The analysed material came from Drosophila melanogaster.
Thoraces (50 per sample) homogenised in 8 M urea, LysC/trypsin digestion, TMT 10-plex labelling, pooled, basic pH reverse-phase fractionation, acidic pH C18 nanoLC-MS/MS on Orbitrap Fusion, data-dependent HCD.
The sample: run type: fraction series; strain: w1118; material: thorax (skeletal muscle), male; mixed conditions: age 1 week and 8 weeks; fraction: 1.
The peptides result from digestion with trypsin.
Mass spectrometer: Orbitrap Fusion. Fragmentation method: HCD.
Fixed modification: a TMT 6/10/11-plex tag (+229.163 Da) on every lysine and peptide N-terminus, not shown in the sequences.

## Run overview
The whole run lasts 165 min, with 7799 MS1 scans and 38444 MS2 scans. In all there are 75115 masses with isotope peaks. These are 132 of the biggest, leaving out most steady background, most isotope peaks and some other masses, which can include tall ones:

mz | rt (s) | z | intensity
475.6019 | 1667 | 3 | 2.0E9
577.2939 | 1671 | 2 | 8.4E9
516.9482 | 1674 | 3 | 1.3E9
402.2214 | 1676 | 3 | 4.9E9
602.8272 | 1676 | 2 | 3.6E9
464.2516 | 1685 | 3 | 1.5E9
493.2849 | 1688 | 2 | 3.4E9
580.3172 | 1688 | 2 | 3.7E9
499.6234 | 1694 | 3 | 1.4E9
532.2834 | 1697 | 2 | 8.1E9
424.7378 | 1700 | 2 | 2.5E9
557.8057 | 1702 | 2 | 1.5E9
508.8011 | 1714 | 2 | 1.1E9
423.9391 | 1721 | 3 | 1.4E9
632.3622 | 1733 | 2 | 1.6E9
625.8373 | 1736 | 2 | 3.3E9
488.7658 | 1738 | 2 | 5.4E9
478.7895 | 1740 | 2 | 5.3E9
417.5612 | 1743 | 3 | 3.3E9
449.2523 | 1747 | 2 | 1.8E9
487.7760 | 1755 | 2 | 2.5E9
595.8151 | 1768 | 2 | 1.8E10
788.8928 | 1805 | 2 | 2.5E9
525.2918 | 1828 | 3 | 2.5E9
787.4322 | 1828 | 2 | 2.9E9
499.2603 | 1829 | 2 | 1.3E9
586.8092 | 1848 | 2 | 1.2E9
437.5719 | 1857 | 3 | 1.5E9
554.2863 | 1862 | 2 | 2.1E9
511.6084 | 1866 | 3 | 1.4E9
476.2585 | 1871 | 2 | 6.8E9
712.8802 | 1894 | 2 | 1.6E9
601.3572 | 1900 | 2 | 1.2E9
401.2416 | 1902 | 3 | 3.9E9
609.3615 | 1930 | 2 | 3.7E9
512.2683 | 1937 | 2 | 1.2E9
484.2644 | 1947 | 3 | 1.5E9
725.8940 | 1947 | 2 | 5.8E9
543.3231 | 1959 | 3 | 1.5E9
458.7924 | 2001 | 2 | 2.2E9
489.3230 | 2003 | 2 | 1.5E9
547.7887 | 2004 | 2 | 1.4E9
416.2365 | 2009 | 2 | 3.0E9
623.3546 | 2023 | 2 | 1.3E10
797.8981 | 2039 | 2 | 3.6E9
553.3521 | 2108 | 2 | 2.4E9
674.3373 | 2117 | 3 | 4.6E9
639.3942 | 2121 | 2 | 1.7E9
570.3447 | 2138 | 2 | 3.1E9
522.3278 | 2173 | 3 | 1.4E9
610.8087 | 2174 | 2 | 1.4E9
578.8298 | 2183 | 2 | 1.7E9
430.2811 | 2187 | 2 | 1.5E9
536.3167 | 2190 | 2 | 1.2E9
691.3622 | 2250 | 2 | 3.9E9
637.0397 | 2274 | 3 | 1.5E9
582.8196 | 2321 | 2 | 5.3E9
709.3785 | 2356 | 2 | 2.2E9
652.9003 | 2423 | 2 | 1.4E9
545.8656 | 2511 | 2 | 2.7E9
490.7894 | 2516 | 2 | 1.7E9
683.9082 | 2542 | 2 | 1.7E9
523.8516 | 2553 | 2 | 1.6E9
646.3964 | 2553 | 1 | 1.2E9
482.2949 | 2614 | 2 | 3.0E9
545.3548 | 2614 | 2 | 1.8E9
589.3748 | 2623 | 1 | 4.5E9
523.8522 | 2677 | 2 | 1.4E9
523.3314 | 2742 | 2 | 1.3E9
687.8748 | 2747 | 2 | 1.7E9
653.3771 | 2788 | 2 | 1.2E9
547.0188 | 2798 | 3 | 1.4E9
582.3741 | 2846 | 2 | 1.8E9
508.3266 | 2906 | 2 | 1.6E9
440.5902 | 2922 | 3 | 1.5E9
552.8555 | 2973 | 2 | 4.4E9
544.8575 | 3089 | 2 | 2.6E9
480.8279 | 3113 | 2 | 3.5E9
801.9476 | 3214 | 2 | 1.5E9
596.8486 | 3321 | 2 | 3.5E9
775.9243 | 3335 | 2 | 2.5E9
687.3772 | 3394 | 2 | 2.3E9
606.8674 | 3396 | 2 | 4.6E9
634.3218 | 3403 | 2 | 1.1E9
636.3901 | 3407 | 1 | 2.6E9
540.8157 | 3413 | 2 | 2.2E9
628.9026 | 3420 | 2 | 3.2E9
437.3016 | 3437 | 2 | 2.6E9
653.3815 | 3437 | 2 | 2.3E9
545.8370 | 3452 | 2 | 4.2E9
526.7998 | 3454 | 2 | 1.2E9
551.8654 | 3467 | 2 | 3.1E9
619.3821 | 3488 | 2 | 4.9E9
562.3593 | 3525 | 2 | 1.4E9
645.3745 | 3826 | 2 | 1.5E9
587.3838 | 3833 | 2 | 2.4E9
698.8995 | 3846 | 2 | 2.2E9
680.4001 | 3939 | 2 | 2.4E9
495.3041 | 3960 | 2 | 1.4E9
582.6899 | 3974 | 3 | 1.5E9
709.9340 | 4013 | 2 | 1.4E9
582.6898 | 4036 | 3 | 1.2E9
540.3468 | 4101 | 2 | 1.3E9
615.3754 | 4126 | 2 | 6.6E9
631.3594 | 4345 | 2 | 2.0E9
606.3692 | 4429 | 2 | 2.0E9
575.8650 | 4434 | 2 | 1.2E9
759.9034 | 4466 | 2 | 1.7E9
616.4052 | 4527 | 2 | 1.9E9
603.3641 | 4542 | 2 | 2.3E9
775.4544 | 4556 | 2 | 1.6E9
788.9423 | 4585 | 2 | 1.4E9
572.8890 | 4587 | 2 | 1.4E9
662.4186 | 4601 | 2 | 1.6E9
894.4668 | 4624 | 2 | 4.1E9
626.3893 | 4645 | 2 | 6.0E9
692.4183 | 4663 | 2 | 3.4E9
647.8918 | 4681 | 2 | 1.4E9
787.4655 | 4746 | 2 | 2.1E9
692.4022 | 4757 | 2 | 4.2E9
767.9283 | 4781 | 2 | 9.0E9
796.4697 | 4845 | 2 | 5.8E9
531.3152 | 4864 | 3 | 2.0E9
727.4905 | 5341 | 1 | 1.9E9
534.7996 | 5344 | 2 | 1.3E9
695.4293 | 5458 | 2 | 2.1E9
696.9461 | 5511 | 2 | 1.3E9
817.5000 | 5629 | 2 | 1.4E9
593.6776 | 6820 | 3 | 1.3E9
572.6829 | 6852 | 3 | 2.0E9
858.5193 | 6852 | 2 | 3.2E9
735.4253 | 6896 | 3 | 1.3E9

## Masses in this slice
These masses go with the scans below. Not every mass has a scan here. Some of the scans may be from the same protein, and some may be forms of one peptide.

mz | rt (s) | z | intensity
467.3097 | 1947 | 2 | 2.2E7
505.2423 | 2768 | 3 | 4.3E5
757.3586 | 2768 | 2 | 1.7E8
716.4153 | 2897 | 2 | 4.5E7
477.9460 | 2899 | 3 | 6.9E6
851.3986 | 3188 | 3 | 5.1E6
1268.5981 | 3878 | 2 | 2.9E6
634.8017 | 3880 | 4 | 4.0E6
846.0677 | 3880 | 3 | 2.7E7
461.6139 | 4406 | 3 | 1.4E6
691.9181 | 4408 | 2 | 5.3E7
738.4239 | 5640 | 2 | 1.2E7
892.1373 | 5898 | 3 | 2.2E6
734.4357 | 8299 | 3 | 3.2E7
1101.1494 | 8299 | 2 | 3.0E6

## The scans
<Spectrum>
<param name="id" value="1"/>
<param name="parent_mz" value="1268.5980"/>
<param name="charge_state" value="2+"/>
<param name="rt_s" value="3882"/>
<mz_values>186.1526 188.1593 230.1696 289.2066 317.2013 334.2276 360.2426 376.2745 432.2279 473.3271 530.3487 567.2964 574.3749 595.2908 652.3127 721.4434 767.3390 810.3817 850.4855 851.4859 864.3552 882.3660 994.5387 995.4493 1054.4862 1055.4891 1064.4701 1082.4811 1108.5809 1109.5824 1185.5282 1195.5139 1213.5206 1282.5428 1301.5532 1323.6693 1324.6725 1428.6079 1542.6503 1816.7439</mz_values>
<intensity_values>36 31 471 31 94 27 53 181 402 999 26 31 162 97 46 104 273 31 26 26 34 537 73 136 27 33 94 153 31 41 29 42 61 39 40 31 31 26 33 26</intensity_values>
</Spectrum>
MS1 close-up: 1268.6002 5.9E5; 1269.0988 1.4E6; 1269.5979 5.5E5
Matched peaks: y1 +K = 376.2745, y2 +P = 473.3271, y3 +T = 574.3749, y4 +F = 721.4434, y5 +E = 850.4855, y7 +GS = 994.5387, y8 +N = 1108.5809, y10 +SQ = 1323.6693, b1 +S = 317.2013, b2 +D = 432.2279, b3 +Y = 595.2908, b4 +G = 652.3127, b5 +D = 767.3390, b6 +D = 882.3660, b7 +L = 995.4493, b8 +S = 1082.4811, b9 +M = 1213.5206, b11 +SQ = 1428.6079, b12 +N = 1542.6503, b6-H2O = 864.3552, b8-H2O = 1064.4701, b9-H2O = 1195.5139, b10-H2O = 1282.5428, a1 = 289.2066, a3 = 567.2964, a8 = 1054.4862, a9 = 1185.5282, intact tag = 230.1696, y5 M+1 = 851.4859, a8 M+1 = 1055.4891, y8 M+1 = 1109.5824, y10 M+1 = 1324.6725
Best match: SDYGDDLSMSQNGSEFTPK [99%]
From: Uncharacterized protein, isoform G (CG6239, M9NE59)

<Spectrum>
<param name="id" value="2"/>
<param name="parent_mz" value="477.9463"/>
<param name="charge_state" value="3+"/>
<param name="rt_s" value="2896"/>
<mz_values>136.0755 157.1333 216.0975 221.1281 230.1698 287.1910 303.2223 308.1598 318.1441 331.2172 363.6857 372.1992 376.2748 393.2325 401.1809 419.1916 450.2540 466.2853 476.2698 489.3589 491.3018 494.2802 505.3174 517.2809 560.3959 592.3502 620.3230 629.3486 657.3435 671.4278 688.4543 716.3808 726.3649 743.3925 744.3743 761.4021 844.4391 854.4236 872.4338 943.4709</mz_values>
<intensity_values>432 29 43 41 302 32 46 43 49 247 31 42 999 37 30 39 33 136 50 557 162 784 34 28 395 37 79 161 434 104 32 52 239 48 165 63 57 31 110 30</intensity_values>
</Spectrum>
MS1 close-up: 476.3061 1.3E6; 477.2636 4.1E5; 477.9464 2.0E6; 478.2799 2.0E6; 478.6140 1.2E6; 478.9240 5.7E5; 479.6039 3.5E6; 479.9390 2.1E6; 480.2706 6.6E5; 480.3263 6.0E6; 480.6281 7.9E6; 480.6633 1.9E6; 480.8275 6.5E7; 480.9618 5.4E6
Matched peaks: y1 +K = 376.2748, y2 +L = 489.3589, y3 +A = 560.3959, y4 +Q = 688.4543, b1 +T = 331.2172, b2 +Y = 494.2802, b3 +Y = 657.3435, b4 +S = 744.3743, b5 +Q = 872.4338, b6 +A = 943.4709, y4-NH3 = 671.4278, b2-H2O = 476.2698, b4-H2O = 726.3649, b5-H2O = 854.4236, a1 = 303.2223, a2 = 466.2853, a3 = 629.3486, a4 = 716.3808, a5 = 844.4391, SQ internal = 216.0975, imm. Y = 136.0755, intact tag = 230.1698
Best match: TYYSQALK [99%]
From: a variant or close relative of ER membrane protein complex subunit 2 (EMC2A, Q8SZM8)

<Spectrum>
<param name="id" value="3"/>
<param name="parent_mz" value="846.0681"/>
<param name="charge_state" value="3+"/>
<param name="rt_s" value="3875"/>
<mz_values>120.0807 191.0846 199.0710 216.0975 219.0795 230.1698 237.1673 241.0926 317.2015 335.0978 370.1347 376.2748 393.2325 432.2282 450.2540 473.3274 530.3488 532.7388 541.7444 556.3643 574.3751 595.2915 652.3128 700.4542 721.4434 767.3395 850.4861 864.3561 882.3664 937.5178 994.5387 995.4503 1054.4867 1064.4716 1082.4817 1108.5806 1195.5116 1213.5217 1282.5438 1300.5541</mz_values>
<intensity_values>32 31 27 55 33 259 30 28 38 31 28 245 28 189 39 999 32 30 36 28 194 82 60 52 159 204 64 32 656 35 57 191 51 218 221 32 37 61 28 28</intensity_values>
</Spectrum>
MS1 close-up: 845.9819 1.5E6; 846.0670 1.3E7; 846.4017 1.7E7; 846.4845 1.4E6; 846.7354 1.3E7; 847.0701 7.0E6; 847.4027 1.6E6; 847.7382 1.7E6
The same neutral mass as scan 1, at another charge and at about the same time. Shared peaks include that scan's b9, y1, y2, y3, y4, y5, y7 and y8.
Matched peaks: y1 +K = 376.2748, y2 +P = 473.3274, y2++ = 237.1673, y3 +T = 574.3751, y4 +F = 721.4434, y5 +E = 850.4861, y6 +S = 937.5178, y7 +G = 994.5387, y8 +N = 1108.5806, b1 +S = 317.2015, b2 +D = 432.2282, b3 +Y = 595.2915, b4 +G = 652.3128, b5 +D = 767.3395, b6 +D = 882.3664, b7 +L = 995.4503, b8 +S = 1082.4817, b9 +M = 1213.5217, b10 +S = 1300.5541, y3-H2O = 556.3643, b6-H2O = 864.3561, b8-H2O = 1064.4716, b9-H2O = 1195.5116, b10-H2O = 1282.5438, a8 = 1054.4867, SM-CO internal = 191.0846, SQ internal = 216.0975, SM internal = 219.0795, imm. F = 120.0807, intact tag = 230.1698
Best match: SDYGDDLSMSQNGSEFTPK [99%]
From: Uncharacterized protein, isoform G (CG6239, M9NE59)

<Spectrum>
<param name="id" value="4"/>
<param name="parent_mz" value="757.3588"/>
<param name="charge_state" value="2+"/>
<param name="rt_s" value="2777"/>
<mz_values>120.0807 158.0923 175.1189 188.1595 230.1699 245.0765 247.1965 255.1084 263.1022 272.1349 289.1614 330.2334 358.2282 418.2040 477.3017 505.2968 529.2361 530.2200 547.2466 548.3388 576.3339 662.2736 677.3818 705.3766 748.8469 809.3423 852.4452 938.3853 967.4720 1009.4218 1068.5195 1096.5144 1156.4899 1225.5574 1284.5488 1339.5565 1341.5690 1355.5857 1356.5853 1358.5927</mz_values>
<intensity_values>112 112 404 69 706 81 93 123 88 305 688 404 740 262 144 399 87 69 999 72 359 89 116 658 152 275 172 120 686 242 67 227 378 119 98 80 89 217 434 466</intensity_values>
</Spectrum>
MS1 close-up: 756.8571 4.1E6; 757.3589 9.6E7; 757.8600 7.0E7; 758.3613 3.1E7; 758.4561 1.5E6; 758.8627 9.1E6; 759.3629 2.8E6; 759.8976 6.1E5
Matched peaks: y1 +R = 175.1189, y2 +N = 289.1614, y3 +E = 418.2040, y4 +E = 547.2466, y5 +D = 662.2736, y6 +F = 809.3423, y7 +E = 938.3853, y8 +A = 1009.4218, y9 +F = 1156.4899, b1 +Q = 358.2282, b2 +F = 505.2968, b3 +A = 576.3339, b4 +E = 705.3766, b5 +F = 852.4452, b6 +D = 967.4720, b7 +E = 1096.5144, b8 +E = 1225.5574, y1-NH3 = 158.0923, y2-NH3 = 272.1349, y4-H2O = 529.2361, y4-NH3 = 530.2200, a1 = 330.2334, a2 = 477.3017, a3 = 548.3388, a4 = 677.3818, a7 = 1068.5195, parent-NH3++ = 748.8469, DE internal = 245.0765, FD internal = 263.1022, imm. F = 120.0807, intact tag = 230.1699
Best match: QFAEFDEENR [99%]
From: Uncharacterized protein, isoform G (CG6239, M9NE59)

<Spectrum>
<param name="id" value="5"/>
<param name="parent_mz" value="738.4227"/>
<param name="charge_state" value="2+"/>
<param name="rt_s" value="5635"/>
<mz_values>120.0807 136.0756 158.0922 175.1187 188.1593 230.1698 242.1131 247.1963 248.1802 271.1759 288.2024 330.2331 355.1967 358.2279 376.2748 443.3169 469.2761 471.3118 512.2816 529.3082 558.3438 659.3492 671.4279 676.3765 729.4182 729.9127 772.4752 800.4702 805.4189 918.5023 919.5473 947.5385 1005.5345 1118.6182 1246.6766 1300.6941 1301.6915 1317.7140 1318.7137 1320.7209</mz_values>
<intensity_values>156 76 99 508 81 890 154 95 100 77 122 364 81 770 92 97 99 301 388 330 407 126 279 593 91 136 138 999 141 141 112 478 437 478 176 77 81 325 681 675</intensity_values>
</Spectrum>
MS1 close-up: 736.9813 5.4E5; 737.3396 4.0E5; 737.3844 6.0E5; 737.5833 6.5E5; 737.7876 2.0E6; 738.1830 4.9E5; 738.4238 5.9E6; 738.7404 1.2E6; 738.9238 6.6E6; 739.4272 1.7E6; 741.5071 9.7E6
Matched peaks: y1 +R = 175.1187, y2 +L = 288.2024, y5 +PGS = 529.3082, y6 +F = 676.3765, y7 +E = 805.4189, y8 +L = 918.5023, y9 +S = 1005.5345, y10 +L = 1118.6182, b1 +Q = 358.2279, b2 +L = 471.3118, b3 +S = 558.3438, b4 +L = 671.4279, b5 +E = 800.4702, b6 +F = 947.5385, y1-NH3 = 158.0922, y2-NH3 = 271.1759, y5-NH3 = 512.2816, y6-NH3 = 659.3492, a1 = 330.2331, a2 = 443.3169, a5 = 772.4752, a6 = 919.5473, parent-H2O++ = 729.4182, parent-NH3++ = 729.9127, PGS internal = 242.1131, PGSL internal = 355.1967, imm. F = 120.0807, intact tag = 230.1698
Best match: QLSLEFPGSLR [99%]
From: ER membrane protein complex subunit 2 (EMC2A, Q8SZM8)

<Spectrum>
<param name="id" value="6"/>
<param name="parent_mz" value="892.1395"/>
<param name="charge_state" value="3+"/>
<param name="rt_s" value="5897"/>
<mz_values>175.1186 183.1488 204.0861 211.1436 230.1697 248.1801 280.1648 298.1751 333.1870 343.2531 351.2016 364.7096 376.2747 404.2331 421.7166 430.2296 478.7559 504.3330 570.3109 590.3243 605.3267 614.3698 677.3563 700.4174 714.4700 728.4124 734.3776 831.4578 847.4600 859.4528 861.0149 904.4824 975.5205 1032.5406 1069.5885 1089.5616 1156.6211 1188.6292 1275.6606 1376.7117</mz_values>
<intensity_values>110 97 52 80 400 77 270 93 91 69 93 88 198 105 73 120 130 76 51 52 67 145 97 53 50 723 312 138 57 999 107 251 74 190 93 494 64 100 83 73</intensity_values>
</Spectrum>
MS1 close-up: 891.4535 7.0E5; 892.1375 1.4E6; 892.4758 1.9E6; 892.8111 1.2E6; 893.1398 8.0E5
Matched peaks: y1 +R = 175.1186, y3 +TG = 333.1870, y6 +SAV = 590.3243, y7 +S = 677.3563, y8 +G = 734.3776, y9 +I = 847.4600, y10 +G = 904.4824, y11 +A = 975.5205, y12 +G = 1032.5406, y13 +G = 1089.5616, y14 +V = 1188.6292, y15 +S = 1275.6606, y16 +T = 1376.7117, b2 +SS = 404.2331, b4 +PL = 614.3698, b5 +N = 728.4124, b6 +M = 859.4528, b8 +PL = 1069.5885, b9 +S = 1156.6211, a5 = 700.4174, a6 = 831.4578, PL-CO internal = 183.1488, PL internal = 211.1436, SPL-H2O internal = 280.1648, SPL internal = 298.1751, intact tag = 230.1697
Best match: SSPLNMPLSAATSVGGAGIGSSAVTGR [99%]
From: Breast carcinoma-amplified sequence 3 homolog (rudhira, Q8SY41)

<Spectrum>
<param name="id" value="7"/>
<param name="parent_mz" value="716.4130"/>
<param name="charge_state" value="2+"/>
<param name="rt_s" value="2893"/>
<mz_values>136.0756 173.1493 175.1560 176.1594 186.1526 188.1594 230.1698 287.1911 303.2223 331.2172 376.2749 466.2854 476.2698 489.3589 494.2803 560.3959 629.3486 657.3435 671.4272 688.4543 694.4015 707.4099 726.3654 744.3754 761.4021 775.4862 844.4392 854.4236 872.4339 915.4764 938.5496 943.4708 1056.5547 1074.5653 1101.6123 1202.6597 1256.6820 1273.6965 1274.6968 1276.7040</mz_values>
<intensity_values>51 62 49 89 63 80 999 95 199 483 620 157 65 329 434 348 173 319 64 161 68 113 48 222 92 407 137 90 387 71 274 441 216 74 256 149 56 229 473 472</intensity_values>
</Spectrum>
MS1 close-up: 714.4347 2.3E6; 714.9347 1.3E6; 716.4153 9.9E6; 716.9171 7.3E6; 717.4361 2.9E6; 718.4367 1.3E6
Same neutral mass as scan 2, in a different charge state and at about the same time. Recurring here: scan 2's b3, b4, b5, b6, y1, y2, y3 and y4.
Matched peaks: y1 +K = 376.2749, y2 +L = 489.3589, y3 +A = 560.3959, y4 +Q = 688.4543, y5 +S = 775.4862, y6 +Y = 938.5496, y7 +Y = 1101.6123, b1 +T = 331.2172, b2 +Y = 494.2803, b3 +Y = 657.3435, b4 +S = 744.3754, b5 +Q = 872.4339, b6 +A = 943.4708, b7 +L = 1056.5547, y4-NH3 = 671.4272, b2-H2O = 476.2698, b4-H2O = 726.3654, b5-H2O = 854.4236, a1 = 303.2223, a2 = 466.2854, a3 = 629.3486, a5 = 844.4392, a6 = 915.4764, parent-H2O++ = 707.4099, imm. Y = 136.0756, intact tag = 230.1698
Best match: TYYSQALK [99%]
From: a variant or close relative of ER membrane protein complex subunit 2 (EMC2A, Q8SZM8)

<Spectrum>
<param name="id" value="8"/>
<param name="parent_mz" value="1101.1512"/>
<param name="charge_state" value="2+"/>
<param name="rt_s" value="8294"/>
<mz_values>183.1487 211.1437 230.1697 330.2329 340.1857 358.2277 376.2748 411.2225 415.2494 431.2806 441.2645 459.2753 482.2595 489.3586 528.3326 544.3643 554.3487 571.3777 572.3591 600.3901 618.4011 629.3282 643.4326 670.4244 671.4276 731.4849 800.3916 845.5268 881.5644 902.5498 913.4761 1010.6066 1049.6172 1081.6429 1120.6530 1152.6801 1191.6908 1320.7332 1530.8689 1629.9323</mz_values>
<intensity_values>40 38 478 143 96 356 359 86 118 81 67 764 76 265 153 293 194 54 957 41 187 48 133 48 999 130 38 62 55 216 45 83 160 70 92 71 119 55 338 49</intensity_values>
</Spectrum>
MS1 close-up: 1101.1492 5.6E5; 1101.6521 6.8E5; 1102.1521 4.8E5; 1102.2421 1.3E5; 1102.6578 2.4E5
Matched peaks: y1 +K = 376.2748, y2 +I = 489.3586, y3 +E = 618.4011, y4 +L = 731.4849, y5 +N = 845.5268, y6 +G = 902.5498, y7 +F = 1049.6172, y8 +A = 1120.6530, y9 +A = 1191.6908, y10 +E = 1320.7332, y12 +PL = 1530.8689, y13 +V = 1629.9323, b1 +Q = 358.2277, b2 +T = 459.2753, b3 +I = 572.3591, b4 +V = 671.4276, b6 +PL = 881.5644, b7 +E = 1010.6066, b8 +A = 1081.6429, b9 +A = 1152.6801, y3-H2O = 600.3901, b2-H2O = 441.2645, b3-H2O = 554.3487, a1 = 330.2329, a2 = 431.2806, a3 = 544.3643, a4 = 643.4326, PL-CO internal = 183.1487, PL internal = 211.1437, PLE internal = 340.1857, PLEA internal = 411.2225, PLEAA internal = 482.2595, PLEAAF internal = 629.3282, intact tag = 230.1697
Best match: QTIVPLEAAFGNLEIK [99%]
From: ER membrane protein complex subunit 2 (EMC2A, Q8SZM8)

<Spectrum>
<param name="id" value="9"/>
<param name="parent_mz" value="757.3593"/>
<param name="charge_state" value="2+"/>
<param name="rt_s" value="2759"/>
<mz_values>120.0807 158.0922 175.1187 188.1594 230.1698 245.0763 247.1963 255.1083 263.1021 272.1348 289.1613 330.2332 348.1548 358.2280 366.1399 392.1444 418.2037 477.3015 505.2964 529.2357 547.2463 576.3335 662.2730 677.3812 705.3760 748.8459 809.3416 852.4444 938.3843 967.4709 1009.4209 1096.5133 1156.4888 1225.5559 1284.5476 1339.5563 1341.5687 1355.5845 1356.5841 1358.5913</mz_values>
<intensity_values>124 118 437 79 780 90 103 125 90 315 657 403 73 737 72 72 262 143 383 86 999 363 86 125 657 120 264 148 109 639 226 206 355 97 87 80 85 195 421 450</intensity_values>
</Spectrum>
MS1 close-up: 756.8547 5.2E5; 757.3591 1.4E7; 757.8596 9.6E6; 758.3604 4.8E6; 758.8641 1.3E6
Same precursor as scan 4 and at about the same time. The peaks in common include scan 4's y2, y3, y4, y5, y6, y7, y8 and y9.
Matched peaks: y1 +R = 175.1187, y2 +N = 289.1613, y3 +E = 418.2037, y4 +E = 547.2463, y5 +D = 662.2730, y6 +F = 809.3416, y7 +E = 938.3843, y8 +A = 1009.4209, y9 +F = 1156.4888, b1 +Q = 358.2280, b2 +F = 505.2964, b3 +A = 576.3335, b4 +E = 705.3760, b5 +F = 852.4444, b6 +D = 967.4709, b7 +E = 1096.5133, b8 +E = 1225.5559, y1-NH3 = 158.0922, y2-NH3 = 272.1348, y4-H2O = 529.2357, a1 = 330.2332, a2 = 477.3015, a4 = 677.3812, parent-NH3++ = 748.8459, DE internal = 245.0763, FD internal = 263.1021, FAE internal = 348.1548, EFD internal = 392.1444, imm. F = 120.0807, intact tag = 230.1698
Best match: QFAEFDEENR [99%]
From: Uncharacterized protein, isoform G (CG6239, M9NE59)

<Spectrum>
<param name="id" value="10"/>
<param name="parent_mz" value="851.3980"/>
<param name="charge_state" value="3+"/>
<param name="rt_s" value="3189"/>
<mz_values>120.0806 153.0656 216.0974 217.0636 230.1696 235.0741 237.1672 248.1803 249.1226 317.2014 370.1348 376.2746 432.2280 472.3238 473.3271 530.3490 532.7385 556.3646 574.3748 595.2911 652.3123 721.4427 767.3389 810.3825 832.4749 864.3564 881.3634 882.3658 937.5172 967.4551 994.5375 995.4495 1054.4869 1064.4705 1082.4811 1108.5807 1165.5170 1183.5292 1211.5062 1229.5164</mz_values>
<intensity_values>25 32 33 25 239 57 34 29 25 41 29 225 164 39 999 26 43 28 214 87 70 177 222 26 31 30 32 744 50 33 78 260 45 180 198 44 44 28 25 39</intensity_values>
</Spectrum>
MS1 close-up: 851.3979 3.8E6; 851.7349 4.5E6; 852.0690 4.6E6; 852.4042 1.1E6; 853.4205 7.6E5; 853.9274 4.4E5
Against scan 3, this peptide measures about 15.99 Da heavier. The peaks in common include scan 3's y1, y2, y2++, y3, y4, y6, y7 and y8. Shifted by that mass: that scan's b9 to 1229.5164.
Matched peaks: y1 +K = 376.2746, y2 +P = 473.3271, y2++ = 237.1672, y3 +T = 574.3748, y4 +F = 721.4427, y6 +SE = 937.5172, y7 +G = 994.5375, y8 +N = 1108.5807, b1 +S = 317.2014, b2 +D = 432.2280, b3 +Y = 595.2911, b4 +G = 652.3123, b5 +D = 767.3389, b6 +D = 882.3658, b7 +L = 995.4495, b8 +S = 1082.4811, b9 +M(ox) = 1229.5164, y3-H2O = 556.3646, y5-H2O = 832.4749, b6-H2O = 864.3564, b8-H2O = 1064.4705, b9-CH4SO = 1165.5170, b9-H2O = 1211.5062, a7 = 967.4551, a8 = 1054.4869, SQ internal = 216.0974, SM(ox)-H2O internal = 217.0636, SM(ox) internal = 235.0741, FT internal = 249.1226, imm. F = 120.0806, intact tag = 230.1696
Best match: SDYGDDLSM(ox)SQNGSEFTPK [99%]
From: Uncharacterized protein, isoform G (CG6239, M9NE59)

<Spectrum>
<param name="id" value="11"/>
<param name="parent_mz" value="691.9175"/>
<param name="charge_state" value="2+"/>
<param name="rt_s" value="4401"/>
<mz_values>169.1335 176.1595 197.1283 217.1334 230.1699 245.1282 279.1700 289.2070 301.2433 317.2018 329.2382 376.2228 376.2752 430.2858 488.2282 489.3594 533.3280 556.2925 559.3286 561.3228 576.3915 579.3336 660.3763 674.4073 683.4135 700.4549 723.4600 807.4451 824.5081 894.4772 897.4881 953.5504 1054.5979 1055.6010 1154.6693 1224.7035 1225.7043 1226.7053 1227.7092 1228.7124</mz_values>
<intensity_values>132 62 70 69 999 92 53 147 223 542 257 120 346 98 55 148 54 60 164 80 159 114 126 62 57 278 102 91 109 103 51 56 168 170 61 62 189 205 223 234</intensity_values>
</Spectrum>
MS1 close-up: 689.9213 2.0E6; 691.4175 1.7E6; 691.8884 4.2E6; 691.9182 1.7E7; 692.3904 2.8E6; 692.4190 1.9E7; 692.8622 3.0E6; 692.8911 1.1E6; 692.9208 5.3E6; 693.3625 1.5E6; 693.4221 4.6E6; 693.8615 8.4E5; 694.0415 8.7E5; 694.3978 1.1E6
Matched peaks: y1 +K = 376.2752, y2 +L = 489.3594, y3 +S = 576.3915, y4 +F = 723.4600, y5 +T = 824.5081, y6 +E = 953.5504, y7 +T = 1054.5979, b1 +V = 329.2382, b2 +T = 430.2858, b3 +E = 559.3286, b4 +T = 660.3763, b5 +F = 807.4451, b6 +S = 894.4772, a1 = 301.2433, intact tag = 230.1699, y7 M+1 = 1055.6010
Best match: VTETFSLK [99%]
From: Uncharacterized protein, isoform G (CG6239, M9NE59)

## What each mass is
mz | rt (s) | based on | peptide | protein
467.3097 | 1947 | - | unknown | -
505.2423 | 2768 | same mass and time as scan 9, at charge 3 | QFAEFDEENR | Uncharacterized protein, isoform G (M9NE59)
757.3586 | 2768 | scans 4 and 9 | QFAEFDEENR | Uncharacterized protein, isoform G (M9NE59)
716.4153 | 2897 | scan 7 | TYYSQALK | a variant or close relative of EMC2A
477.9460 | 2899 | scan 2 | TYYSQALK | a variant or close relative of EMC2A
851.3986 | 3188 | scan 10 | SDYGDDLSM(ox)SQNGSEFTPK | Uncharacterized protein, isoform G (M9NE59)
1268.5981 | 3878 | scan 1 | SDYGDDLSMSQNGSEFTPK | Uncharacterized protein, isoform G (M9NE59)
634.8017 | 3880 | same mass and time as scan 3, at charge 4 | SDYGDDLSMSQNGSEFTPK | Uncharacterized protein, isoform G (M9NE59)
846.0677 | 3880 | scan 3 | SDYGDDLSMSQNGSEFTPK | Uncharacterized protein, isoform G (M9NE59)
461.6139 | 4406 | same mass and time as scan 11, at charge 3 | VTETFSLK | Uncharacterized protein, isoform G (M9NE59)
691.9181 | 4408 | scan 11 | VTETFSLK | Uncharacterized protein, isoform G (M9NE59)
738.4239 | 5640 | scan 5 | QLSLEFPGSLR | EMC2A
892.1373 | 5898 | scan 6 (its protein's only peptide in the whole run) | SSPLNMPLSAATSVGGAGIGSSAVTGR | rudhira (rests on one peptide)
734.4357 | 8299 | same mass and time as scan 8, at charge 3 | QTIVPLEAAFGNLEIK | EMC2A
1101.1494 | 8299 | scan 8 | QTIVPLEAAFGNLEIK | EMC2A

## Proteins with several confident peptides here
- Scans 1, 3, 4, 9, 10 and 11: 3 peptides of Uncharacterized protein, isoform G (CG6239, M9NE59). These scans cover residues 584-591, 1150-1159 and 1321-1339 of its 2455 residues.
- Scans 2, 5, 7 and 8: 3 peptides of ER membrane protein complex subunit 2 (EMC2A, Q8SZM8) or of its close relatives.